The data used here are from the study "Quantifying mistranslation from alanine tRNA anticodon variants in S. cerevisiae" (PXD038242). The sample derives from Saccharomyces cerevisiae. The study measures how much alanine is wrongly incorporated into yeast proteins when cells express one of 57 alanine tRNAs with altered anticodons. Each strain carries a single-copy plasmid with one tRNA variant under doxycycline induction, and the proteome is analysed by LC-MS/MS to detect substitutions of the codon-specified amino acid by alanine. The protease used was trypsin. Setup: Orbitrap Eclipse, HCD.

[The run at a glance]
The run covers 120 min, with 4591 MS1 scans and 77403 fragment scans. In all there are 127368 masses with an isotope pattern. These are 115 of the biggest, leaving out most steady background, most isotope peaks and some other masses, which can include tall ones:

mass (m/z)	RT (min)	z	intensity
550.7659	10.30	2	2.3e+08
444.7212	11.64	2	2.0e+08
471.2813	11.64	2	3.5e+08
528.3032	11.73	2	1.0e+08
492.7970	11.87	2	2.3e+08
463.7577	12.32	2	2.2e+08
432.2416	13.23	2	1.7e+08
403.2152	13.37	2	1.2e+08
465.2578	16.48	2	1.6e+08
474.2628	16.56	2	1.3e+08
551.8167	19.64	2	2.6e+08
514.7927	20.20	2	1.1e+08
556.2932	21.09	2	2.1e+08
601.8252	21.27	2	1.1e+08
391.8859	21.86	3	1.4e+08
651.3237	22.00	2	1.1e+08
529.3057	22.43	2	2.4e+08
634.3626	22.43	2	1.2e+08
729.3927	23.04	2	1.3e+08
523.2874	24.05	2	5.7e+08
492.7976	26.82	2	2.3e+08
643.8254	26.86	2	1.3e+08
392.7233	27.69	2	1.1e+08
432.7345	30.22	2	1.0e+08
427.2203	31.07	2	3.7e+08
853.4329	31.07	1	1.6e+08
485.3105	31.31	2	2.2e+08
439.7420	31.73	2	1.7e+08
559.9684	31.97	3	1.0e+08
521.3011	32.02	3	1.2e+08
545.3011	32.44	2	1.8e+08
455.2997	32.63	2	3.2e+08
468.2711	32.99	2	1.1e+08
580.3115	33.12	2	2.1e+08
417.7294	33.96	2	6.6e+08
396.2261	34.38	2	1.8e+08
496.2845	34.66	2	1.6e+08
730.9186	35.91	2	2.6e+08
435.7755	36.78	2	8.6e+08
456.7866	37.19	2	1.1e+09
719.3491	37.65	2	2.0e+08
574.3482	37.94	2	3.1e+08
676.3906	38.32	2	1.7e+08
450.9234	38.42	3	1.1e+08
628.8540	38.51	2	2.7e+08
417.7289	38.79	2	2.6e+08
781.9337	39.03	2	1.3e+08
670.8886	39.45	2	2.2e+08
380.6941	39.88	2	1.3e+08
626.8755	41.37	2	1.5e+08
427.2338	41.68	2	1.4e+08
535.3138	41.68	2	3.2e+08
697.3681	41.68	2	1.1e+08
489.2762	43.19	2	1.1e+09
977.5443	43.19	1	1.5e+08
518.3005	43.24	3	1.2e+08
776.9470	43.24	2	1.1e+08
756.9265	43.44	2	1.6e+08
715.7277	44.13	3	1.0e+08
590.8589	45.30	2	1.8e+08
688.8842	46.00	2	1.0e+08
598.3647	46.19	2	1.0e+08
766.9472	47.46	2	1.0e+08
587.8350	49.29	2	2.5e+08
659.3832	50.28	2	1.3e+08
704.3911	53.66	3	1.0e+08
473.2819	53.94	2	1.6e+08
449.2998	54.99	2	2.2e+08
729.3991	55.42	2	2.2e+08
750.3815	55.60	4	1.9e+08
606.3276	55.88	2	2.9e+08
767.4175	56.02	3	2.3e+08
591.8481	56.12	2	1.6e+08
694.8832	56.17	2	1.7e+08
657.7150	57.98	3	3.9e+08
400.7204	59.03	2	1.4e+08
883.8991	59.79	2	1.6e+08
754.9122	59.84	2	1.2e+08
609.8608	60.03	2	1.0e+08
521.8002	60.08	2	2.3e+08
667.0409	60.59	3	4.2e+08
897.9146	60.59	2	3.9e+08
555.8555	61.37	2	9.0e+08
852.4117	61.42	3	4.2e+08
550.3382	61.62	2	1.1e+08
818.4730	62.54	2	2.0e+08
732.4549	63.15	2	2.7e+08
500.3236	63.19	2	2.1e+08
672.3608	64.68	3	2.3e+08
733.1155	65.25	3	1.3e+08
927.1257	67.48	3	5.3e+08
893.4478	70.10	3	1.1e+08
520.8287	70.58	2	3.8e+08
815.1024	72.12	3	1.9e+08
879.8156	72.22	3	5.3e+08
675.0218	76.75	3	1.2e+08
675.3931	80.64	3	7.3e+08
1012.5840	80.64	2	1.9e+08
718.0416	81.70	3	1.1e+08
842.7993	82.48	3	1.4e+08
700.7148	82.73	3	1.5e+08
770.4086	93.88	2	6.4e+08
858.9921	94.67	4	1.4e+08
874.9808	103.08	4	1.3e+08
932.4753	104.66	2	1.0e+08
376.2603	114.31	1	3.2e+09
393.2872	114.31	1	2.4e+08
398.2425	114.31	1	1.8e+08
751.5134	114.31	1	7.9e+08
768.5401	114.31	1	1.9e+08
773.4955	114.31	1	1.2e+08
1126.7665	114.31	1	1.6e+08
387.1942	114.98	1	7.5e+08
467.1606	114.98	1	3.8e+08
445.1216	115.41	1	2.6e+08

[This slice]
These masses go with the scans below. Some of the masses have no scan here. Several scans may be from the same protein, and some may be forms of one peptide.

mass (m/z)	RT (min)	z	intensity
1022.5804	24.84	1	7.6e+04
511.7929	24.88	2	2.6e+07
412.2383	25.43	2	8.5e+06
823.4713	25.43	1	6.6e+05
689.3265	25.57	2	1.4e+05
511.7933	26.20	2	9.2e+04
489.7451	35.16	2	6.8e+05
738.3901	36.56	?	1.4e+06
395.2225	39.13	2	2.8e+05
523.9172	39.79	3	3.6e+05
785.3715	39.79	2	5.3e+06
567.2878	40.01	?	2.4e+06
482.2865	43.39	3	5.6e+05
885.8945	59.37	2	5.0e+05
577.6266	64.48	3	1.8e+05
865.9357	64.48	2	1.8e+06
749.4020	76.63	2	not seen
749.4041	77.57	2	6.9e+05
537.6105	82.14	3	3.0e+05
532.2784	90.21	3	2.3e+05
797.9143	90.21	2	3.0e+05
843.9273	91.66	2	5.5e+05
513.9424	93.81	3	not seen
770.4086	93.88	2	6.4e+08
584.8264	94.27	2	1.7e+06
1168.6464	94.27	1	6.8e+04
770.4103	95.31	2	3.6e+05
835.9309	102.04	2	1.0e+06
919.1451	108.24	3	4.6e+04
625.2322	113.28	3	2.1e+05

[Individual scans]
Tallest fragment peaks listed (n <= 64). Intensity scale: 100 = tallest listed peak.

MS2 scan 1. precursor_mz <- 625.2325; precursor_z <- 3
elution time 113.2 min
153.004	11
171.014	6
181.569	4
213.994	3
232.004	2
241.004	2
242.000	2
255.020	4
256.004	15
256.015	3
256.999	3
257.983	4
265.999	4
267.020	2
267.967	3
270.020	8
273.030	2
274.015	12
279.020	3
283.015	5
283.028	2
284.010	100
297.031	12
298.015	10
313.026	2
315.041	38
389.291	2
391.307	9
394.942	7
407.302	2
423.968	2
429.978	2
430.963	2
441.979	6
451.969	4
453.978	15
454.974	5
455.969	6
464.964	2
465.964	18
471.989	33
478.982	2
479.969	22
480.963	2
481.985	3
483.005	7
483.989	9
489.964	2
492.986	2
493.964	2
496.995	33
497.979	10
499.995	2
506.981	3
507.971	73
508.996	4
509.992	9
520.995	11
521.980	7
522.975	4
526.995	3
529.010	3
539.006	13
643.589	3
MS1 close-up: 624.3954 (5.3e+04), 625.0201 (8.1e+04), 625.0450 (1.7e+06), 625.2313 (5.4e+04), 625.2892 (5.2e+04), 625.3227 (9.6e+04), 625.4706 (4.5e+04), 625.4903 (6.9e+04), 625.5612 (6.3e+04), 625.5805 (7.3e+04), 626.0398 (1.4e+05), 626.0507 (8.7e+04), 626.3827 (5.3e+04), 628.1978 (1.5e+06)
Suggested sequence: not identified

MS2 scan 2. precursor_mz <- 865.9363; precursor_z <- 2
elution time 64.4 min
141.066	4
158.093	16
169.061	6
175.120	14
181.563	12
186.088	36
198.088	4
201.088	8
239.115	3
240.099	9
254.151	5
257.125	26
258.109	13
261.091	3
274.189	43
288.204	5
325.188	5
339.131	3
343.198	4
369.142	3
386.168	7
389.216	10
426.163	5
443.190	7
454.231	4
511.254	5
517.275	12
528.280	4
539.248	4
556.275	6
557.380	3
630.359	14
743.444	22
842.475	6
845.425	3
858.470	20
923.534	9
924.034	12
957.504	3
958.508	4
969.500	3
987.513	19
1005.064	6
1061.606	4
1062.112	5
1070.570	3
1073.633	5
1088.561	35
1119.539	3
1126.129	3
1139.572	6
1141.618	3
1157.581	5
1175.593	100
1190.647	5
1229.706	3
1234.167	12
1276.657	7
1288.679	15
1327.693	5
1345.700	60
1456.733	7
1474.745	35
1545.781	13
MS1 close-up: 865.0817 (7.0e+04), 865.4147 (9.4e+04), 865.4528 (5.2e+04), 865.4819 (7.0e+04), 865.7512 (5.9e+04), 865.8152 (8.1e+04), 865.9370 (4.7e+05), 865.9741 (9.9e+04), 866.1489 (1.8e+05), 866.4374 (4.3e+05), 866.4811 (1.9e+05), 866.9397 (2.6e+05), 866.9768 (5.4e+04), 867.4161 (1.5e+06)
Suggested sequence: NAAEGLSTEDLLQDVR (near certain, 99%)
Protein: C-8 sterol isomerase ERG2 (ERG2, P32352)
Peak annotations: 1175.593 = y10; 1345.700 = y12; 274.189 = y2; 186.088 = b2; 1474.745 = y13; 1088.561 = y9; 257.125 = b3; 743.444 = y6; 858.470 = y7; 987.513 = y8; 158.093 = a2; 1288.679 = y11; 175.120 = y1; 630.359 = y5; 258.109 = internal-AEG; 1545.781 = y14; 517.275 = y4; 389.216 = y3; 240.099 = b3-NH3; 201.088 = internal-AE; 443.190 = b5; 1456.733 = y13-H2O; 386.168 = b4; 169.061 = b2-NH3; 556.275 = b6; 1157.581 = y10-H2O; 426.163 = b5-NH3; 1327.693 = y12-H2O; 528.280 = a6; 539.248 = b6-NH3; 239.115 = b3-H2O; 369.142 = b4-NH3; 969.500 = y8-H2O

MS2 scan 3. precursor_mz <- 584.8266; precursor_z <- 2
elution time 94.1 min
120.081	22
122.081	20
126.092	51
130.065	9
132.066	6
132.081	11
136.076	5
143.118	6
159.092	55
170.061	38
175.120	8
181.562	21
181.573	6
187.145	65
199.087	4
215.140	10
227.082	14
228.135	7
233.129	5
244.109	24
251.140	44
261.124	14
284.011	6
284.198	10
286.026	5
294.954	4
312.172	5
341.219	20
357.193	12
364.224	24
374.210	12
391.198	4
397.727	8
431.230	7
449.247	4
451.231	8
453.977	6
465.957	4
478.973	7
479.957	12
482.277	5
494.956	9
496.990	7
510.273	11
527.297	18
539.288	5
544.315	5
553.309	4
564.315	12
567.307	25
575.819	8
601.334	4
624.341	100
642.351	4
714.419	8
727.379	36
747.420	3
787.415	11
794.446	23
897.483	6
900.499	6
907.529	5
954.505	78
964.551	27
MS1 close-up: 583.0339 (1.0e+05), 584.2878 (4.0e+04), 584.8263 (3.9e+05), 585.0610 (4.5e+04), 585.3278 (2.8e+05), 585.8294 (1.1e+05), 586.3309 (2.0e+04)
Suggested sequence: TLGK[Acetyl]YLFER (near certain, 99%)
Protein: Pyruvate decarboxylase isozyme 1 (PDC1, P06169) (or a close relative)
Peak annotations: 954.505 = y7; 187.145 = a2; 126.092 = immonium K(ac)-NH3; 727.379 = y5; 120.081 = immonium F; 341.219 = internal-LGK[Acetyl]; 564.315 = y4; 215.140 = b2; 575.819 = precursor-H2O 2+; 451.231 = y3; 175.120 = y1; 143.118 = immonium K(ac); 897.483 = y6; 136.076 = immonium Y; 449.247 = y6 2+; 391.198 = internal-GK[Acetyl]Y

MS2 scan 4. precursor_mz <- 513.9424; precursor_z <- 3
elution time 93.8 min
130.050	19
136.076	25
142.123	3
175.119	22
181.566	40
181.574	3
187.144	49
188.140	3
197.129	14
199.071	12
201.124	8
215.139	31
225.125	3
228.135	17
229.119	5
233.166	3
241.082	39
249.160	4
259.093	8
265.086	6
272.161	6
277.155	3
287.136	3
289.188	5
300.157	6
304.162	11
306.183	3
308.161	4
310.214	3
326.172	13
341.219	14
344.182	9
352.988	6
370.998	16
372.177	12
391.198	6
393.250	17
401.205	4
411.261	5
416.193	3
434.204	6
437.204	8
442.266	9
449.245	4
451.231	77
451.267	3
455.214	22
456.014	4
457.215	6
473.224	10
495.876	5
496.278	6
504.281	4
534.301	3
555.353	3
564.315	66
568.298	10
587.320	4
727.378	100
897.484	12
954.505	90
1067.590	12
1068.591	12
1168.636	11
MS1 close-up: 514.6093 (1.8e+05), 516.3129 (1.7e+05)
Against scan 3, the neutral mass is about 371.17 Da heavier. Shared peaks include that scan's y1, y3, y4, y5, y6, y6 2+ and y7.
Suggested sequence: [Acetyl]-SEITLGK[Acetyl]YLFER (near certain, 99%)
Protein: Pyruvate decarboxylase isozyme 1 (PDC1, P06169) (or a close relative)
Peak annotations: 727.378 = y5; 954.505 = y7; 451.231 = y3; 564.315 = y4; 187.144 = internal-IT-CO; 241.082 = b2-H2O; 215.139 = internal-IT; 136.076 = immonium Y; 455.214 = b4-H2O; 175.119 = y1; 130.050 = b1; 228.135 = internal-GK[Acetyl]; 197.129 = internal-IT-H2O; 341.219 = internal-LGK[Acetyl]; 1068.591 = y8 isotope; 1067.590 = y8; 372.177 = b3; 897.484 = y6; 304.162 = y2; 1168.636 = y9; 473.224 = b4; 568.298 = b5-H2O; 344.182 = a3; 442.266 = internal-TLGK[Acetyl]; 259.093 = b2; 272.161 = internal-TLG; 391.198 = internal-GK[Acetyl]Y; 434.204 = y3-NH3; 249.160 = internal-YL-CO; 504.281 = internal-LGK[Acetyl]Y; 449.245 = y6 2+; 277.155 = internal-YL; 287.136 = y2-NH3; 534.301 = y8 2+

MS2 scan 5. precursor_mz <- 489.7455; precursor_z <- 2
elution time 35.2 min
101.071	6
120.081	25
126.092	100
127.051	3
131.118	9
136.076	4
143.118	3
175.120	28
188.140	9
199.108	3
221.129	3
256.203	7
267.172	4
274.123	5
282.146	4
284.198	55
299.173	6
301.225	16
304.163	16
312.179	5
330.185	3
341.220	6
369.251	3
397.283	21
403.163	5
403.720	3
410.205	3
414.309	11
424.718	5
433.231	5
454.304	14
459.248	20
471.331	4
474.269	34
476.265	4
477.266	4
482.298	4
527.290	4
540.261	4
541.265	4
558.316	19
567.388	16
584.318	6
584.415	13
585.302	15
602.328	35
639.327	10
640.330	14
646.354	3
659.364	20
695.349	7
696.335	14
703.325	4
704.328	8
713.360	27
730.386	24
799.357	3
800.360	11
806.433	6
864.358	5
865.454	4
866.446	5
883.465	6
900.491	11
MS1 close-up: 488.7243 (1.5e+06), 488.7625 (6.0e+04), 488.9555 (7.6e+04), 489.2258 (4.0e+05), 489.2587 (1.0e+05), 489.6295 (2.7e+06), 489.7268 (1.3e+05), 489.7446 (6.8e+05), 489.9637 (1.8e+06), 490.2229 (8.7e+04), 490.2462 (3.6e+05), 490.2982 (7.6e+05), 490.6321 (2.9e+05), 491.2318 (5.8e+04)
Suggested sequence: GDFTVFHR (near certain, 99%)
Protein: Pyruvate decarboxylase isozyme 1 (PDC1, P06169) (or a close relative)
Peak annotations: 175.120 = y1; 120.081 = immonium F; 459.248 = y3; 659.364 = y5; 558.316 = y4; 806.433 = y6; 403.163 = b4-H2O; 312.179 = y2; 330.185 = y5 2+; 403.720 = y6 2+

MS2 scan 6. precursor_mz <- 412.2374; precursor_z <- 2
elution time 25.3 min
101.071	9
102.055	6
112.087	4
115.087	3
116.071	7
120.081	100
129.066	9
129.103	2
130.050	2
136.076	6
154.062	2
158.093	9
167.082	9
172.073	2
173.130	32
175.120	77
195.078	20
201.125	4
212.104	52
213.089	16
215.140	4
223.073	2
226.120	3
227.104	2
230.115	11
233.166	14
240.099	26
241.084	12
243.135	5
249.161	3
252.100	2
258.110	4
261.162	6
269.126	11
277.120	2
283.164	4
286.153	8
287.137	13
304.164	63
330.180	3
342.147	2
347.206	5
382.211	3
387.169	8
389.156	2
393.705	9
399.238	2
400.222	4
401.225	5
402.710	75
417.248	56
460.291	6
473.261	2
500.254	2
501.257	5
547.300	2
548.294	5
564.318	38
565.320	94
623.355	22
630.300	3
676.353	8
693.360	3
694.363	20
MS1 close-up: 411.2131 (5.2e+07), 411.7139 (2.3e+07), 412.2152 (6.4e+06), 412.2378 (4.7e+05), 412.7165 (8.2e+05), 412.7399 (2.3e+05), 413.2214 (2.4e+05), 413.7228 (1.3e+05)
Suggested sequence: TVYLTAR (near certain, 98%)
Protein: C-8 sterol isomerase ERG2 (ERG2, P32352)
Peak annotations: 175.120 = y1; 173.130 = a2; 623.355 = y5; 158.093 = y1-NH3; 136.076 = immonium Y; 460.291 = y4; 347.206 = y3; 201.125 = b2; 112.087 = immonium R-NH3; 330.180 = y3-NH3

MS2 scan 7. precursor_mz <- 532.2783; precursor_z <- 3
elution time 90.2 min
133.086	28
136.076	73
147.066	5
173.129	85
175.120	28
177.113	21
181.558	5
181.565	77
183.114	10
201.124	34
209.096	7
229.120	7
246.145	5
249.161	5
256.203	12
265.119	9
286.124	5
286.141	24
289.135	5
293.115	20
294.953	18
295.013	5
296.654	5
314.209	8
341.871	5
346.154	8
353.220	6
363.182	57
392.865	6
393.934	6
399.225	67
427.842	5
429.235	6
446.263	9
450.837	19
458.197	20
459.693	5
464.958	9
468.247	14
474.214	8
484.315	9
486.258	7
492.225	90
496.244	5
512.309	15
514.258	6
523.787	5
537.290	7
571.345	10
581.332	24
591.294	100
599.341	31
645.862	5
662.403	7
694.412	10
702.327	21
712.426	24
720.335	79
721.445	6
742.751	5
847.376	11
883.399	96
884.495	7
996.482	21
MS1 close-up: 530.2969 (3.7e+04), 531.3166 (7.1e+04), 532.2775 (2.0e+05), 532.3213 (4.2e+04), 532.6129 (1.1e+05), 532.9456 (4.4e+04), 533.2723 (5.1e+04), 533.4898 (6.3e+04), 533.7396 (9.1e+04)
Suggested sequence: SLLDK[Acetyl]IYEVEGMR (near certain, 99%)
Protein: Pyruvate decarboxylase isozyme 1 (PDC1, P06169)
Peak annotations: 591.294 = y5; 883.399 = y7; 492.225 = y4; 173.129 = a2; 720.335 = y6; 136.076 = immonium Y; 399.225 = internal-LDK[Acetyl]; 363.182 = y3; 201.124 = b2; 599.341 = b5; 175.120 = y1; 581.332 = b5-H2O; 286.141 = internal-DK[Acetyl]; 712.426 = b6; 996.482 = y8; 702.327 = y6-H2O; 293.115 = internal-YE; 512.309 = internal-LLDK[Acetyl]; 183.114 = b2-H2O; 571.345 = a5; 694.412 = b6-H2O; 265.119 = internal-YE-CO; 346.154 = y3-NH3; 314.209 = b3; 474.214 = y4-H2O; 229.120 = internal-LD; 429.235 = b4; 289.135 = y2-NH3

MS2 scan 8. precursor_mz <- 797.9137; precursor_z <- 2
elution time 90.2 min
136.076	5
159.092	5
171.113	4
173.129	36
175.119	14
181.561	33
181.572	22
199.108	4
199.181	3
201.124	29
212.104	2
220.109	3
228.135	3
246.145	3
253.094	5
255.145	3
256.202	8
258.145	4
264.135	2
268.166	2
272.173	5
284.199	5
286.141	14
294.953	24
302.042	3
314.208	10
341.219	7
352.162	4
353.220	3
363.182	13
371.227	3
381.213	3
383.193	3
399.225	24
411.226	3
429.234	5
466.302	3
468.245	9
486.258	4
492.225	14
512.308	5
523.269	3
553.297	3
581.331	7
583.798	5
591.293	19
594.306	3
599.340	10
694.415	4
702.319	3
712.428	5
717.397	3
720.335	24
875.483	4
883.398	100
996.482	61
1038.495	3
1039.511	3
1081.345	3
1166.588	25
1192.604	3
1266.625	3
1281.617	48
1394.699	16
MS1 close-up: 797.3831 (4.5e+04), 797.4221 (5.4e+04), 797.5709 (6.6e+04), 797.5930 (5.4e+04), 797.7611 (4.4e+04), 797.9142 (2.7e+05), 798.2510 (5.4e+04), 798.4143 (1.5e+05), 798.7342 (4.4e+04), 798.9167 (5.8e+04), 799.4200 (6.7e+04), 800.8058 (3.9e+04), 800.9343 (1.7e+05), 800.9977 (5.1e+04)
The same neutral mass as scan 7, in a different charge state and at about the same time. Recurring here: scan 7's b6, y1, y3, y4, y5, y6, y7 and y8.
Suggested sequence: SLLDK[Acetyl]IYEVEGMR (near certain, 99%)
Protein: Pyruvate decarboxylase isozyme 1 (PDC1, P06169)
Peak annotations: 883.398 = y7; 996.482 = y8; 1281.617 = y10; 173.129 = a2; 201.124 = b2; 1166.588 = y9; 720.335 = y6; 399.225 = internal-LDK[Acetyl]; 591.293 = y5; 1394.699 = y11; 286.141 = internal-DK[Acetyl]; 175.119 = y1; 492.225 = y4; 363.182 = y3; 314.208 = b3; 599.340 = b5; 256.202 = internal-K[Acetyl]I-CO; 581.331 = b5-H2O; 284.199 = internal-K[Acetyl]I; 136.076 = immonium Y; 429.234 = b4; 512.308 = internal-LLDK[Acetyl]; 583.798 = y9 2+; 712.428 = b6; 875.483 = b7; 258.145 = internal-DK[Acetyl]-CO; 694.415 = b6-H2O; 352.162 = y6-NH3 2+; 702.319 = y6-H2O; 411.226 = b4-H2O

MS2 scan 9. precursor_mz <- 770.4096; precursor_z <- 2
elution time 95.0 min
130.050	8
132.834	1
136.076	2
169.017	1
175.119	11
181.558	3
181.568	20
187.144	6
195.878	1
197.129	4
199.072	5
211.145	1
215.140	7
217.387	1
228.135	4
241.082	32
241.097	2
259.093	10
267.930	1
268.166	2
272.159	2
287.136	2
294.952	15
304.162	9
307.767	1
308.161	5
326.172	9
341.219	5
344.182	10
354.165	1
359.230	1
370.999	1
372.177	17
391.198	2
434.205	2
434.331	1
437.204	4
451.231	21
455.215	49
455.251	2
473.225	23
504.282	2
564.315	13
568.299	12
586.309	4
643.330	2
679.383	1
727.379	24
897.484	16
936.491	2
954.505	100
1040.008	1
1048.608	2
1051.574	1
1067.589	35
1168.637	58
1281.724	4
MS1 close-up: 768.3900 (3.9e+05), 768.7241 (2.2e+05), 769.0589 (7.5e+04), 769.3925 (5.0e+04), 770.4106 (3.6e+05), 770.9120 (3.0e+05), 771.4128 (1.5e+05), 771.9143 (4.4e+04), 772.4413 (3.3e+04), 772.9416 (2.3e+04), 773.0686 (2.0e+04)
The same neutral mass as scan 4, at another charge. Recurring here: that scan's y2, y3, y4, y5, y6, y7, y8 and y9.
Suggested sequence: [Acetyl]-SEITLGK[Acetyl]YLFER (near certain, 99%)
Protein: Pyruvate decarboxylase isozyme 1 (PDC1, P06169) (or a close relative)
Peak annotations: 954.505 = y7; 1168.637 = y9; 455.215 = b4-H2O; 1067.589 = y8; 241.082 = b2-H2O; 727.379 = y5; 473.225 = b4; 451.231 = y3; 372.177 = b3; 897.484 = y6; 564.315 = y4; 568.299 = b5-H2O; 175.119 = y1; 259.093 = b2; 344.182 = a3; 304.162 = y2; 130.050 = b1; 215.140 = internal-IT; 187.144 = internal-IT-CO; 341.219 = internal-LGK[Acetyl]; 1281.724 = y10; 197.129 = internal-IT-H2O; 228.135 = internal-GK[Acetyl]; 586.309 = b5; 391.198 = internal-GK[Acetyl]Y; 434.205 = y3-NH3; 643.330 = b6; 936.491 = y7-H2O; 504.282 = internal-LGK[Acetyl]Y; 287.136 = y2-NH3; 136.076 = immonium Y; 272.159 = internal-TLG; 354.165 = b3-H2O

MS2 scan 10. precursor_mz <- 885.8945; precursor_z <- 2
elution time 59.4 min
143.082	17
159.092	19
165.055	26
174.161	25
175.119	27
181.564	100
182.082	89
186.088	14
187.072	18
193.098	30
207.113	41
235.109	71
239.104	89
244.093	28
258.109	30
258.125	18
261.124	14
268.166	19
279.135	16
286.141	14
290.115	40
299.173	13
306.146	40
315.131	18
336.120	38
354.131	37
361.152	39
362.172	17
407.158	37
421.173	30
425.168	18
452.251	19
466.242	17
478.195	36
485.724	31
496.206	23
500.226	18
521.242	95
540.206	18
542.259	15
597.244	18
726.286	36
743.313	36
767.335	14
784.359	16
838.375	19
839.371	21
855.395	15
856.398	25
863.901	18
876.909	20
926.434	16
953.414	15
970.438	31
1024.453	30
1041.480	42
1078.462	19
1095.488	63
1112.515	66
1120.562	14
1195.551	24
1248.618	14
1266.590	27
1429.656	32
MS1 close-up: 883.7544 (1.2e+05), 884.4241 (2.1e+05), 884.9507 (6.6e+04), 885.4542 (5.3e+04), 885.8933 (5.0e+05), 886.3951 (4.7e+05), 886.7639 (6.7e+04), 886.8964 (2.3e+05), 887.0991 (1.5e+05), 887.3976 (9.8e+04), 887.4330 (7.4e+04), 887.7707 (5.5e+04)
Suggested sequence: WAGNANELNAAYAADGY (near certain, 99%)
Protein: Pyruvate decarboxylase isozyme 1 (PDC1, P06169) (or a close relative)
Peak annotations: 239.104 = y2; 182.082 = y1; 235.109 = internal-AY; 1112.515 = b11; 1095.488 = b11-NH3; 1041.480 = b10; 207.113 = internal-AY-CO; 306.146 = internal-AAY; 336.120 = y3-H2O; 407.158 = y4-H2O; 354.131 = y3; 478.195 = y5-H2O; 726.286 = b7-NH3; 743.313 = b7; 970.438 = b9; 1024.453 = b10-NH3; 421.173 = internal-YAAD; 258.109 = internal-AAD; 244.093 = internal-NE; 856.398 = b8; 496.206 = y5; 839.371 = b8-NH3; 159.092 = immonium W; 425.168 = y4; 187.072 = internal-AD; 258.125 = b2; 500.226 = b5; 597.244 = b6-NH3; 315.131 = internal-ANE; 143.082 = internal-AA; 953.414 = b9-NH3; 186.088 = internal-NA; 299.173 = internal-LNA

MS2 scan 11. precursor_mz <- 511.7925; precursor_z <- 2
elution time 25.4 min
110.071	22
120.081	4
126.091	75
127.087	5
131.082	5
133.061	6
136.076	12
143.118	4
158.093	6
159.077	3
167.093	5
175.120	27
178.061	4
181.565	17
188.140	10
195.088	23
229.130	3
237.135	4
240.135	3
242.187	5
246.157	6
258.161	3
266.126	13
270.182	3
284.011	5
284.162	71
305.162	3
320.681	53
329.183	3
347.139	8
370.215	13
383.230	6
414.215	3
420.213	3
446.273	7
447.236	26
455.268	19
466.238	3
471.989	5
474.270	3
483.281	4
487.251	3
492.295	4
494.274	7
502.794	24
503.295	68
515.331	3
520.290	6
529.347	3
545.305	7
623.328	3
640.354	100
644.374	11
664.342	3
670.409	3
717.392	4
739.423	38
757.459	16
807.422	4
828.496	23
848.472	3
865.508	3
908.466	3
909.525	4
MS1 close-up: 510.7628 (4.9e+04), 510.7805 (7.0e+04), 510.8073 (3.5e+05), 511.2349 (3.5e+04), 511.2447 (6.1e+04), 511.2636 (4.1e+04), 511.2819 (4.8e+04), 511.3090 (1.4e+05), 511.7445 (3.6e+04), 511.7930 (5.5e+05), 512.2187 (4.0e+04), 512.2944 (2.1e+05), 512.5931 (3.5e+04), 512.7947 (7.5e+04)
Suggested sequence: [Acetyl]-AK[Acetyl]VHGSLAR (near certain, 99%)
Protein: Small ribosomal subunit protein eS30A (RPS30A, P0CX33)
Peak annotations: 640.354 = y6; 126.091 = immonium K(ac)-NH3; 284.162 = b2; 503.295 = y5; 320.681 = y6 2+; 739.423 = y7; 175.120 = y1; 195.088 = internal-HG; 110.071 = immonium H; 455.268 = y8 2+; 370.215 = y7 2+; 446.273 = y4; 383.230 = b3; 246.157 = y2; 158.093 = y1-NH3; 520.290 = b4; 242.187 = internal-K[Acetyl]V-CO; 167.093 = internal-HG-CO; 909.525 = y8; 492.295 = a4; 143.118 = immonium K(ac); 237.135 = internal-VH; 329.183 = internal-GSLA; 664.342 = b6; 848.472 = b8; 623.328 = y6-NH3; 270.182 = internal-K[Acetyl]V; 229.130 = y2-NH3

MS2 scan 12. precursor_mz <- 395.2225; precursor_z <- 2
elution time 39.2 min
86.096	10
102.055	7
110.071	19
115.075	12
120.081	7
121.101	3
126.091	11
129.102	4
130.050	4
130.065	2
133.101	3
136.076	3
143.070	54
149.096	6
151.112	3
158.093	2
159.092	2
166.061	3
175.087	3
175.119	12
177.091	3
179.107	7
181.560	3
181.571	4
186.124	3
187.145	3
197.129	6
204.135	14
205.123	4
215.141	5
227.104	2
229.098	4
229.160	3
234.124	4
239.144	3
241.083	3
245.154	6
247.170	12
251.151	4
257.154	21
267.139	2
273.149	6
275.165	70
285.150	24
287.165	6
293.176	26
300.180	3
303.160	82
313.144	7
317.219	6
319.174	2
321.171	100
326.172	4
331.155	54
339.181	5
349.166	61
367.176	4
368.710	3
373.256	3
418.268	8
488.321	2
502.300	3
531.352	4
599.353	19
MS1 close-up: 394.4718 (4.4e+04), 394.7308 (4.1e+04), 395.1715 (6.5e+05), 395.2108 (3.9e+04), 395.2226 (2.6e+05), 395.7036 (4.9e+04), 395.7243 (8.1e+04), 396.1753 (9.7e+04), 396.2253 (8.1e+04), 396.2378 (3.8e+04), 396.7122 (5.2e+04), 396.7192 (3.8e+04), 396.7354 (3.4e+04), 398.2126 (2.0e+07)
Relative to scan 9, the neutral mass is about 750.37 Da lighter. Recurring here: that scan's b1. Moved by the same mass: that scan's y7 to 204.135 (y2 here), y8 to 317.219 (y3 here), y9 to 418.268 (y4 here), y10 to 531.352 (y5 here).
Suggested sequence: [Acetyl]-SEITLGK (very likely, 90%)
Protein: Pyruvate decarboxylase isozyme 1 (PDC1, P06169) (or a close relative)
Peak annotations: 204.135 = y2; 86.096 = immonium L/I; 418.268 = y4; 102.055 = a1; 317.219 = y3; 130.050 = b1; 531.352 = y5; 129.102 = y1-H2O; 241.083 = b2-H2O; 186.124 = y2-H2O

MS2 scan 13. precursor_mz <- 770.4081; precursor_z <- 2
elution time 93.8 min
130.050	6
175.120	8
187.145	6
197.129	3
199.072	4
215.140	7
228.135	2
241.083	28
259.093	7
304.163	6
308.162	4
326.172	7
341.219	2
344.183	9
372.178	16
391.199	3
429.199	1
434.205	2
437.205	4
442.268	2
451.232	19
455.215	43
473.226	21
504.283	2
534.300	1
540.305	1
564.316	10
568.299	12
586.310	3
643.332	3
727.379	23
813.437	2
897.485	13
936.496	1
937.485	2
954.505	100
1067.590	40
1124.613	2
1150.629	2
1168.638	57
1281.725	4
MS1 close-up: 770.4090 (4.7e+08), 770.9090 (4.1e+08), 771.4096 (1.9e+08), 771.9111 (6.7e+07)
Same precursor as scan 9. The peaks in common include scan 9's y3, y4, y5, y6, y7, y8, y9 and y10.
Suggested sequence: [Acetyl]-SEITLGK[Acetyl]YLFER (near certain, 99%)
Protein: Pyruvate decarboxylase isozyme 1 (PDC1, P06169) (or a close relative)
Peak annotations: 954.505 = y7; 1168.638 = y9; 455.215 = b4-H2O; 1067.590 = y8; 241.083 = b2-H2O; 727.379 = y5; 473.226 = b4; 451.232 = y3; 372.178 = b3; 897.485 = y6; 568.299 = b5-H2O; 564.316 = y4; 344.183 = a3; 175.120 = y1; 215.140 = internal-IT; 259.093 = b2; 304.163 = y2; 130.050 = b1; 187.145 = internal-IT-CO; 1281.725 = y10; 197.129 = internal-IT-H2O; 643.332 = b6; 391.199 = internal-GK[Acetyl]Y; 586.310 = b5; 341.219 = internal-LGK[Acetyl]; 813.437 = b7; 228.135 = internal-GK[Acetyl]; 434.205 = y3-NH3; 937.485 = y7-NH3; 504.283 = internal-LGK[Acetyl]Y; 1150.629 = y9-H2O; 442.268 = internal-TLGK[Acetyl]; 936.496 = y7-H2O; 534.300 = y8 2+

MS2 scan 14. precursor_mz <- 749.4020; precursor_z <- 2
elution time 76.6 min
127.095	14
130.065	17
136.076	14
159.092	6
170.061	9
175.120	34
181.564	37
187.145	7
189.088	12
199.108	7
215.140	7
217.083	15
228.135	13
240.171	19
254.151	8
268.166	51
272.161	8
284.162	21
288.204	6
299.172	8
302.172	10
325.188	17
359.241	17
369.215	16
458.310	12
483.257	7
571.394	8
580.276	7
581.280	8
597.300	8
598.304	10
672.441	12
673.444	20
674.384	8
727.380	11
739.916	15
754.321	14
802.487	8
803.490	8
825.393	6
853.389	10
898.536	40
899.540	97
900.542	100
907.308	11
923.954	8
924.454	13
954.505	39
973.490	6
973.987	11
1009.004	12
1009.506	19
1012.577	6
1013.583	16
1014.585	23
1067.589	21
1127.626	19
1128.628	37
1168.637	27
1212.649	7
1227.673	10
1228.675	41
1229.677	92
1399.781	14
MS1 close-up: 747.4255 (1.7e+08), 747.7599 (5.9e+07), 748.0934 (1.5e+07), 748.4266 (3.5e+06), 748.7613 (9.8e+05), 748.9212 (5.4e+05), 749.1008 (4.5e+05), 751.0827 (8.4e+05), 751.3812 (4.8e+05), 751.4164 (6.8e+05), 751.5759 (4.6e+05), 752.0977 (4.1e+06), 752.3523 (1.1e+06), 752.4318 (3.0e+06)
Compared with scan 13, the neutral mass is about 42.01 Da lighter. The peaks in common include scan 13's y1, y5, y7, y8 and y9. Shifted by that mass: scan 13's b2 to 217.083.
Suggested sequence: SEITLGK[Acetyl]YLFER (very likely, 90%)
Protein: Pyruvate decarboxylase isozyme 1 (PDC1, P06169) (or a close relative)
Peak annotations: 954.505 = y7; 175.120 = y1; 1168.637 = y9; 1067.589 = y8; 217.083 = b2; 136.076 = immonium Y; 189.088 = a2; 727.380 = y5; 302.172 = a3

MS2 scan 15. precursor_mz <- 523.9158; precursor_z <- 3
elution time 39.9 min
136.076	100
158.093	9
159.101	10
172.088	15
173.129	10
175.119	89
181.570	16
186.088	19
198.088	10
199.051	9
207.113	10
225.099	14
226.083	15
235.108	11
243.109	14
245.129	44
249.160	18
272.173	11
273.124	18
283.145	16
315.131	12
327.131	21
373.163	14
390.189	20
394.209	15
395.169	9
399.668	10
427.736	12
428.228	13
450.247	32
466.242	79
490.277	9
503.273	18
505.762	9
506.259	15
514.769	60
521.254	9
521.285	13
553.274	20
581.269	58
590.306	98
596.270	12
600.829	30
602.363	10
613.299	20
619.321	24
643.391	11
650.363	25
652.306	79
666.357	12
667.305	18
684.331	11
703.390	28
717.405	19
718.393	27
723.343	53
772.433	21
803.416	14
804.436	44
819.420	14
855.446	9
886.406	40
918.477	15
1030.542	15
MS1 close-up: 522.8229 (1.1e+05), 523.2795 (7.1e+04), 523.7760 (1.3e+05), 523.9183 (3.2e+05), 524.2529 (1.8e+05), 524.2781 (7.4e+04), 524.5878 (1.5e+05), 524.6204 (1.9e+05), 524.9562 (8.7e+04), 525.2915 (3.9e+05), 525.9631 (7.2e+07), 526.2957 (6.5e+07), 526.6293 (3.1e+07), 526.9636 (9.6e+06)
Suggested sequence: ANELNAAYAADGYAR (near certain, 99%)
Protein: Pyruvate decarboxylase isozyme 1 (PDC1, P06169) (or a close relative)
Peak annotations: 136.076 = immonium Y; 175.119 = y1; 466.242 = y4; 652.306 = y6; 581.269 = y5; 723.343 = y7; 886.406 = y8; 613.299 = b6; 186.088 = b2; 667.305 = b7-NH3; 596.270 = b6-NH3; 315.131 = b3; 684.331 = b7; 158.093 = a2

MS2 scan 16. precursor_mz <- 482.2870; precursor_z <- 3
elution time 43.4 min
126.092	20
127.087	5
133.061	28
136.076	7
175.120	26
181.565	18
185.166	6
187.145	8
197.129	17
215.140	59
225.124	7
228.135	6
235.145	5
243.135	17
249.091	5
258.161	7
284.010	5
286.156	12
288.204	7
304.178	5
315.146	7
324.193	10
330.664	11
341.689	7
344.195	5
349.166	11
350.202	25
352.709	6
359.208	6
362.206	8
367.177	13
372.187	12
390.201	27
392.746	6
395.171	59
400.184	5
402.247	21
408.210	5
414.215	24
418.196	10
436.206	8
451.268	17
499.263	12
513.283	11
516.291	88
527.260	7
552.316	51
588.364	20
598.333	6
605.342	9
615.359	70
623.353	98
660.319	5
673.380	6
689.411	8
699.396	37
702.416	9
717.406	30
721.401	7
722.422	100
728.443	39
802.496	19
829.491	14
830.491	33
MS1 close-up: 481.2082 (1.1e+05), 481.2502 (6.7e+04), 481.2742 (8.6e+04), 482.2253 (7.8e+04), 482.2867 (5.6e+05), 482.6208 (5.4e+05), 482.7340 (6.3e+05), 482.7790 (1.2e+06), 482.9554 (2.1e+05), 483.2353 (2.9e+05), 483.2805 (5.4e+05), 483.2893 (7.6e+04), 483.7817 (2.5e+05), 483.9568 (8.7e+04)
Suggested sequence: RFVNVTLVNGK[Acetyl]R (near certain, 99%)
Protein: Small ribosomal subunit protein eS30A (RPS30A, P0CX33)
Peak annotations: 516.291 = y4; 615.359 = y5; 728.443 = y6; 699.396 = b6-H2O; 830.491 = b7; 717.406 = b6; 175.120 = y1; 350.202 = b6-H2O 2+; 402.247 = y3; 126.092 = immonium K(ac)-NH3; 802.496 = a7; 829.491 = y7; 499.263 = y4-NH3; 689.411 = a6; 359.208 = b6 2+; 598.333 = y5-NH3; 304.178 = b2

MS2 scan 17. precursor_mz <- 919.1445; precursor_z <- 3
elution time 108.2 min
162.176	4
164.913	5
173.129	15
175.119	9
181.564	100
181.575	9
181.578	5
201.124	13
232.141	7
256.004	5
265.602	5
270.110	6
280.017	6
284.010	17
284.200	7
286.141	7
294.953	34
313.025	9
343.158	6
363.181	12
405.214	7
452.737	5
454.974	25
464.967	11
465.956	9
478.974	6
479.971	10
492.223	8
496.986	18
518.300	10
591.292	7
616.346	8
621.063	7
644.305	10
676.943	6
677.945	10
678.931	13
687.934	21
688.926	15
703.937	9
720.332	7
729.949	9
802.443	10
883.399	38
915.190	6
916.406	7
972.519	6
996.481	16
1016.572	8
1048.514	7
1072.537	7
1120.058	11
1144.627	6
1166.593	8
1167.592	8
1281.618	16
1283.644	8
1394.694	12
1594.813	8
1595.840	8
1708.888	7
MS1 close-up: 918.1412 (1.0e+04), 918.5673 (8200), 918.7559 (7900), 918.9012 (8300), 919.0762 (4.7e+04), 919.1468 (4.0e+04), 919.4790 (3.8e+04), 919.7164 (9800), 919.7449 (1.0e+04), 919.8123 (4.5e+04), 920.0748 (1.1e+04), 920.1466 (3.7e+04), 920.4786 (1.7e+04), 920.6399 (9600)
Against scan 7, this peptide measures about 1160.60 Da heavier. Shared peaks include scan 7's y1, y3, y4, y5, y6, y7 and y8.
Suggested sequence: TVFGLPGDFNLSLLDK[Acetyl]IYEVEGMR (near certain, 99%)
Protein: Pyruvate decarboxylase isozyme 1 (PDC1, P06169)
Peak annotations: 883.399 = y7; 1281.618 = y10; 996.481 = y8; 173.129 = a2; 201.124 = b2; 1394.694 = y11; 363.181 = y3; 644.305 = internal-PGDFNL; 518.300 = b5; 175.119 = y1; 1594.813 = y13; 1167.592 = y20-NH3 2+; 1166.593 = y9; 492.223 = y4; 405.214 = b4; 720.332 = y6; 591.292 = y5; 286.141 = internal-VEG; 1048.514 = b10; 270.110 = internal-PGD

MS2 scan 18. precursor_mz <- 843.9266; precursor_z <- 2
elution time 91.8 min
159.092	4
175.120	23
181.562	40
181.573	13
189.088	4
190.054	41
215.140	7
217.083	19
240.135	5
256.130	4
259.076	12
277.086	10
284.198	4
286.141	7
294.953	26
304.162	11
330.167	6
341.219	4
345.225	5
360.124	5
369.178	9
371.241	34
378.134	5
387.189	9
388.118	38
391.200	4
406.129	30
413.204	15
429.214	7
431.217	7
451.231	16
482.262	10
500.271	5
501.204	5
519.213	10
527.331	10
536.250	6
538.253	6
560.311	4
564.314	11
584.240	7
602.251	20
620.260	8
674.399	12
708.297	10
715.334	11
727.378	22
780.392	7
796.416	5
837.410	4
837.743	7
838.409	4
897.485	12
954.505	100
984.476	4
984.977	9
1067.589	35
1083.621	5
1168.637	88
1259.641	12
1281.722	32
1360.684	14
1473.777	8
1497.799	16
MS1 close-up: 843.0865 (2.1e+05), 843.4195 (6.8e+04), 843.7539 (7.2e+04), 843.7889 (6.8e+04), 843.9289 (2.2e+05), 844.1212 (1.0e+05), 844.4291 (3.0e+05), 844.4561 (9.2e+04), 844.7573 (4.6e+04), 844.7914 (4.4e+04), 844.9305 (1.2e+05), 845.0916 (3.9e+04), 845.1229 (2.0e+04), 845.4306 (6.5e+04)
Relative to scan 4, the neutral mass is about 147.03 Da heavier. Shared peaks include scan 4's y2, y3, y4, y5, y6, y7, y8 and y9. Shifted by that mass: scan 4's b1 to 277.086 (b2 here), b2 to 406.129 (b3 here), b3 to 519.213 (b4 here), b4 to 620.260 (b5 here).
Suggested sequence: [Acetyl]-M[Oxidation]SEITLGK[Acetyl]YLFER (near certain, 99%)
Protein: Pyruvate decarboxylase isozyme 1 (PDC1, P06169) (or a close relative)
Peak annotations: 954.505 = y7; 1168.637 = y9; 190.054 = b1; 388.118 = b3-H2O; 1067.589 = y8; 1281.722 = y10; 406.129 = b3; 175.120 = y1; 727.378 = y5; 602.251 = b5-H2O; 217.083 = internal-SE; 1497.799 = y12; 451.231 = y3; 259.076 = b2-H2O; 897.485 = y6; 715.334 = b6-H2O; 564.314 = y4; 304.162 = y2; 277.086 = b2; 519.213 = b4; 620.260 = b5; 431.217 = internal-SEIT; 215.140 = internal-IT; 330.167 = internal-SEI; 501.204 = b4-H2O; 378.134 = a3; 341.219 = internal-LGK[Acetyl]; 189.088 = internal-SE-CO; 391.200 = internal-GK[Acetyl]Y

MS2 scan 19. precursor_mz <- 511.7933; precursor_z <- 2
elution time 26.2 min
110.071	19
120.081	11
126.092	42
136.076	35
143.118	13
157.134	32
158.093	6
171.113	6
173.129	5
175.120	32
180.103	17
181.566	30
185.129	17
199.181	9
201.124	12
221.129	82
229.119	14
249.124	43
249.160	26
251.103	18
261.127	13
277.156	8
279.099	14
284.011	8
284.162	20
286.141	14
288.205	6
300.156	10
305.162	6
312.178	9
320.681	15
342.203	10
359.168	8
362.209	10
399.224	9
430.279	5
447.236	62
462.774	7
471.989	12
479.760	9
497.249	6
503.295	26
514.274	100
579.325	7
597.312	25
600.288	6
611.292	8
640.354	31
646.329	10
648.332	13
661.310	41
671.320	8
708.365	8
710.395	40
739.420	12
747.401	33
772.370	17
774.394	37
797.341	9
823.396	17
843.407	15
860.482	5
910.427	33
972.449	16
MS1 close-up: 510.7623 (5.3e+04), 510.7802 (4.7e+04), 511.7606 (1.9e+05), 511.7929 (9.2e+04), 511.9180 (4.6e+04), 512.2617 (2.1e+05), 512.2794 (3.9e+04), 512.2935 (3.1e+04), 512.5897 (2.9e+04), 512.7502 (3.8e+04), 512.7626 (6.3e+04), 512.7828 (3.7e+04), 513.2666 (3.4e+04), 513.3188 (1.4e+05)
The same precursor as scan 11. The peaks in common include scan 11's b2, y1, y5, y6, y6 2+ and y7.
Suggested sequence: [Acetyl]-AK[Acetyl]VHGSLAR (very likely, 90%)
Protein: Small ribosomal subunit protein eS30A (RPS30A, P0CX33)
Peak annotations: 126.092 = immonium K(ac)-NH3; 175.120 = y1; 640.354 = y6; 503.295 = y5; 284.162 = b2; 110.071 = immonium H; 320.681 = y6 2+; 143.118 = immonium K(ac); 739.420 = y7; 646.329 = b6-H2O; 158.093 = y1-NH3

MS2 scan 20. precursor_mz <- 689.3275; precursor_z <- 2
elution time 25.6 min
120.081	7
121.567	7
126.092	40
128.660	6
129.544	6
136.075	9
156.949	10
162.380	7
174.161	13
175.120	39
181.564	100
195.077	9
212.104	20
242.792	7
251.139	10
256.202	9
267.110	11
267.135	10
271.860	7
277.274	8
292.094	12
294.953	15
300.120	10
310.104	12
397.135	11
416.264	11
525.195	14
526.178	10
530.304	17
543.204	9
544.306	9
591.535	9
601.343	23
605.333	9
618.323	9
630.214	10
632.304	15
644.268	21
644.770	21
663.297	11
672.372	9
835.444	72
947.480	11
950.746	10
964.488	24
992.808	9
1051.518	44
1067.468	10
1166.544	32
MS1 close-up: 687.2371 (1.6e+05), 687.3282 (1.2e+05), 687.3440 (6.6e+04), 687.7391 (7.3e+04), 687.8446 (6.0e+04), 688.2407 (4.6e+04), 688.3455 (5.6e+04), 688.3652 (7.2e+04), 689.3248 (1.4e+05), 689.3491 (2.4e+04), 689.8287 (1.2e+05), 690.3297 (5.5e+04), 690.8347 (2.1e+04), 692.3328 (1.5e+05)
Suggested sequence: NPDSEFSANAK[Acetyl]R (near certain, 99%)
Protein: Pre-mRNA-splicing factor ATP-dependent RNA helicase PRP16 (PRP16, P15938)
Peak annotations: 835.444 = y7; 1051.518 = y9; 126.092 = immonium K(ac)-NH3; 175.120 = y1; 1166.544 = y10; 964.488 = y8; 601.343 = y5; 212.104 = b2; 530.304 = y4; 632.304 = y11 2+; 525.195 = b5-H2O; 310.104 = b3-NH3; 416.264 = y3; 397.135 = b4-NH3; 526.178 = b5-NH3; 300.120 = internal-PDS; 543.204 = b5; 195.077 = b2-NH3; 120.081 = immonium F

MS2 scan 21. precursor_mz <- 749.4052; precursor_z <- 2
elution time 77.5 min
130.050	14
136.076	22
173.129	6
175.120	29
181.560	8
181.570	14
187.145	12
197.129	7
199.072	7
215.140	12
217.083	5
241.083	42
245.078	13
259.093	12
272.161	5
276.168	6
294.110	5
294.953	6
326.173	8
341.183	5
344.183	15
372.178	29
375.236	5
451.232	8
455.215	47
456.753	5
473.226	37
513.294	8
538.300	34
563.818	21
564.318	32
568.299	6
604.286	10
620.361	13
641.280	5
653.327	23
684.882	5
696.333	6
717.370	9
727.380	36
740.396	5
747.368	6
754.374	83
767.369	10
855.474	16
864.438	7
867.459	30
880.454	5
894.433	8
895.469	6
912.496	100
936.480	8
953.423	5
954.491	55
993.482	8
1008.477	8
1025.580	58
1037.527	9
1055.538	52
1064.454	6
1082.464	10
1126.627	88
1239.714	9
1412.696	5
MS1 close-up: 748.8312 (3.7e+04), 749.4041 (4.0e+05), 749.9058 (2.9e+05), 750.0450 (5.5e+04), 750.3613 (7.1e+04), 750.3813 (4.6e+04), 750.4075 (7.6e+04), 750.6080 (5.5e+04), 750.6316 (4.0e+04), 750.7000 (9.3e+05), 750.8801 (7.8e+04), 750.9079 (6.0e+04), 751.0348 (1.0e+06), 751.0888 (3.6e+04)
Relative to scan 13, this peptide measures about 42.01 Da lighter. Shared peaks include scan 13's b1, b2, b3, b4, y1, y3, y4 and y5. Shifted by that mass, divided by the ion's charge: scan 13's y6 to 855.474, y7 to 912.496, y8 to 1025.580, y8 2+ to 513.294, y9 to 1126.627.
Suggested sequence: [Acetyl]-SEITLGKYLFER (near certain, 99%)
Protein: Pyruvate decarboxylase isozyme 1 (PDC1, P06169) (or a close relative)
Peak annotations: 912.496 = y7; 1126.627 = y9; 1025.580 = y8; 455.215 = b4-H2O; 241.083 = b2-H2O; 473.226 = b4; 727.380 = y5; 564.318 = y4; 175.120 = y1; 372.178 = b3; 136.076 = immonium Y; 563.818 = y9 2+; 855.474 = y6; 344.183 = a3; 130.050 = b1; 620.361 = y10 2+; 215.140 = internal-IT; 259.093 = b2; 187.145 = internal-IT-CO; 1239.714 = y10; 451.232 = y3; 513.294 = y8 2+; 197.129 = internal-IT-H2O; 568.299 = b5-H2O; 895.469 = y7-NH3; 684.882 = y11 2+; 740.396 = precursor-H2O 2+; 272.161 = internal-TLG; 456.753 = y7 2+

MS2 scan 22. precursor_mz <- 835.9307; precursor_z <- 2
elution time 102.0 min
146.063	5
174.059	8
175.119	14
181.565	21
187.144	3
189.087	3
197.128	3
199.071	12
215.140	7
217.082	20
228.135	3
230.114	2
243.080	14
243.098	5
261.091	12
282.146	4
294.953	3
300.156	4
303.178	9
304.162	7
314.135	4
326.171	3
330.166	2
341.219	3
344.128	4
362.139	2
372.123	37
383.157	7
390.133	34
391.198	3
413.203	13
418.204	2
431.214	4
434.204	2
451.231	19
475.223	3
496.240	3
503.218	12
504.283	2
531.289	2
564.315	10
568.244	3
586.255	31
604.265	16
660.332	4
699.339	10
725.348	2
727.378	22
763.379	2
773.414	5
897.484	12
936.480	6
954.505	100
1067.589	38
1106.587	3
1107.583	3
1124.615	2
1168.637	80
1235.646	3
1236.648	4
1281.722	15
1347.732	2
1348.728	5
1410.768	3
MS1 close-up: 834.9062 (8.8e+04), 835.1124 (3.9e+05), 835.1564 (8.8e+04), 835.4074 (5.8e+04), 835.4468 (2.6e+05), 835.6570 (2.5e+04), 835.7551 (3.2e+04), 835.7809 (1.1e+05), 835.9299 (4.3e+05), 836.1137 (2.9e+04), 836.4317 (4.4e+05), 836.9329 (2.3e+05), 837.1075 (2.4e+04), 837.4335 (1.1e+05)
Compared with scan 18, this peptide measures about 15.99 Da lighter. Recurring here: scan 18's y3, y4, y5, y6, y7, y8, y9 and y10. Shifted by that mass: that scan's b1 to 174.059, b2 to 261.091, b3 to 390.133, b4 to 503.218, b5 to 604.265.
Suggested sequence: [Acetyl]-MSEITLGK[Acetyl]YLFER (near certain, 99%)
Protein: Pyruvate decarboxylase isozyme 1 (PDC1, P06169) (or a close relative)
Peak annotations: 954.505 = y7; 1168.637 = y9; 1067.589 = y8; 372.123 = b3-H2O; 390.133 = b3; 586.255 = b5-H2O; 727.378 = y5; 217.082 = internal-SE; 451.231 = y3; 604.265 = b5; 1281.722 = y10; 175.119 = y1; 243.080 = b2-H2O; 503.218 = b4; 261.091 = b2; 897.484 = y6; 199.071 = internal-SE-H2O; 564.315 = y4; 699.339 = b6-H2O; 174.059 = b1; 304.162 = y2; 215.140 = internal-IT; 146.063 = a1; 431.214 = internal-SEIT; 189.087 = internal-SE-CO; 187.144 = internal-IT-CO; 475.223 = a4; 391.198 = internal-GK[Acetyl]Y; 197.128 = internal-IT-H2O; 228.135 = internal-GK[Acetyl]; 341.219 = internal-LGK[Acetyl]; 1410.768 = y11; 434.204 = y3-NH3; 362.139 = a3; 504.283 = internal-LGK[Acetyl]Y; 330.166 = internal-SEI

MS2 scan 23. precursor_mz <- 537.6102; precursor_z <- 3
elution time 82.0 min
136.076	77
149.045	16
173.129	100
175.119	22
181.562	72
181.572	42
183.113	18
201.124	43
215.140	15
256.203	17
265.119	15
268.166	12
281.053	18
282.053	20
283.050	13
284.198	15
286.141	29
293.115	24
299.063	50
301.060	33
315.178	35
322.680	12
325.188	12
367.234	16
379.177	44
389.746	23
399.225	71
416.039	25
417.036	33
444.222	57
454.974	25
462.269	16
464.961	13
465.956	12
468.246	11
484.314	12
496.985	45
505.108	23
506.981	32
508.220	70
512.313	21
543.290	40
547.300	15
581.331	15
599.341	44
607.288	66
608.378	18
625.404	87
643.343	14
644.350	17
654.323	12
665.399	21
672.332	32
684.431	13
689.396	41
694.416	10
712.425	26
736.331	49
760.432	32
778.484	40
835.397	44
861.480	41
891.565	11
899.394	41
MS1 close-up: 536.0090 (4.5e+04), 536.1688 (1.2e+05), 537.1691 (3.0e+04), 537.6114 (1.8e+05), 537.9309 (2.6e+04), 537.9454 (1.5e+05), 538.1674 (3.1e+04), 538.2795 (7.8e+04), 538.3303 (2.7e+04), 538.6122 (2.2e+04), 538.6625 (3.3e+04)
Compared with scan 7, the neutral mass is about 16.00 Da heavier. Recurring here: that scan's b2, b5, b6 and y1. Shifted by that mass: scan 7's y3 to 379.177, y4 to 508.220, y5 to 607.288, y6 to 736.331, y7 to 899.394.
Suggested sequence: SLLDK[Acetyl]IYEVEGM[Oxidation]R (near certain, 99%)
Protein: Pyruvate decarboxylase isozyme 1 (PDC1, P06169)
Peak annotations: 173.129 = a2; 136.076 = immonium Y; 399.225 = internal-LDK[Acetyl]; 508.220 = y4; 607.288 = y5; 444.222 = y4-CH4SO; 736.331 = y6; 599.341 = b5; 835.397 = y7-CH4SO; 379.177 = y3; 201.124 = b2; 899.394 = y7; 543.290 = y5-CH4SO; 315.178 = y3-CH4SO; 672.332 = y6-CH4SO; 286.141 = internal-VEG; 712.425 = b6; 175.119 = y1; 512.313 = internal-LLDK[Acetyl]; 183.113 = b2-H2O; 581.331 = b5-H2O; 684.431 = a6; 694.416 = b6-H2O

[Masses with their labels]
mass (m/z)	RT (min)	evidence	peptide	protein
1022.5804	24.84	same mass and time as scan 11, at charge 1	[Acetyl]-AK[Acetyl]VHGSLAR	RPS30A
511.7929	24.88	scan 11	[Acetyl]-AK[Acetyl]VHGSLAR	RPS30A
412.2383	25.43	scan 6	TVYLTAR	ERG2
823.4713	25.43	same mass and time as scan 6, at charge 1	TVYLTAR	ERG2
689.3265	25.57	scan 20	NPDSEFSANAK[Acetyl]R	PRP16
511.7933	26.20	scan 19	[Acetyl]-AK[Acetyl]VHGSLAR	RPS30A
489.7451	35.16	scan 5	GDFTVFHR	PDC1 (or a close relative)
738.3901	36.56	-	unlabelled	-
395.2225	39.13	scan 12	[Acetyl]-SEITLGK	PDC1 (or a close relative)
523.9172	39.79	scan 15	ANELNAAYAADGYAR	PDC1 (or a close relative)
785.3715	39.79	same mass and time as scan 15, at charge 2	ANELNAAYAADGYAR	PDC1 (or a close relative)
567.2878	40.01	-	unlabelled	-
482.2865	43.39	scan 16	RFVNVTLVNGK[Acetyl]R	RPS30A
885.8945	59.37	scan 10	WAGNANELNAAYAADGY	PDC1 (or a close relative)
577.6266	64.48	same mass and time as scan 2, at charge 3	NAAEGLSTEDLLQDVR	ERG2
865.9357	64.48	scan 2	NAAEGLSTEDLLQDVR	ERG2
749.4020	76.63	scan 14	SEITLGK[Acetyl]YLFER	PDC1 (or a close relative)
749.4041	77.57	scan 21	[Acetyl]-SEITLGKYLFER	PDC1 (or a close relative)
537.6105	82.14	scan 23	SLLDK[Acetyl]IYEVEGM[Oxidation]R	PDC1
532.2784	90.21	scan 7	SLLDK[Acetyl]IYEVEGMR	PDC1
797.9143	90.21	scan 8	SLLDK[Acetyl]IYEVEGMR	PDC1
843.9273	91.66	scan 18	[Acetyl]-M[Oxidation]SEITLGK[Acetyl]YLFER	PDC1 (or a close relative)
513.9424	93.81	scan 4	[Acetyl]-SEITLGK[Acetyl]YLFER	PDC1 (or a close relative)
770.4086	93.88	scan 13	[Acetyl]-SEITLGK[Acetyl]YLFER	PDC1 (or a close relative)
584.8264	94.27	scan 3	TLGK[Acetyl]YLFER	PDC1 (or a close relative)
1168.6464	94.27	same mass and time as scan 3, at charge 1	TLGK[Acetyl]YLFER	PDC1 (or a close relative)
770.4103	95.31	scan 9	[Acetyl]-SEITLGK[Acetyl]YLFER	PDC1 (or a close relative)
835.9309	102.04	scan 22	[Acetyl]-MSEITLGK[Acetyl]YLFER	PDC1 (or a close relative)
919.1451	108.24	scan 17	TVFGLPGDFNLSLLDK[Acetyl]IYEVEGMR	PDC1
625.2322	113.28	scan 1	unlabelled	-

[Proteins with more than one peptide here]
- Scans 2 and 6: 2 peptides of C-8 sterol isomerase ERG2 (ERG2, P32352). These scans cover residues 48-63 and 204-210 of its 222 residues.
- Scans 3, 4, 5, 7, 8, 9, 10, 12, 13, 14, 15, 17, 18, 21, 22 and 23: 9 peptides of Pyruvate decarboxylase isozyme 1 (PDC1, P06169). These scans cover residues 1-13, 21-63 and 120-127 of its 563 residues. 7 of the peptides could also come from a close relative.
- Scans 11, 16 and 19: 2 peptides of Small ribosomal subunit protein eS30A (RPS30A, P0CX33). These scans cover residues 2-10 and 43-54 of its 63 residues.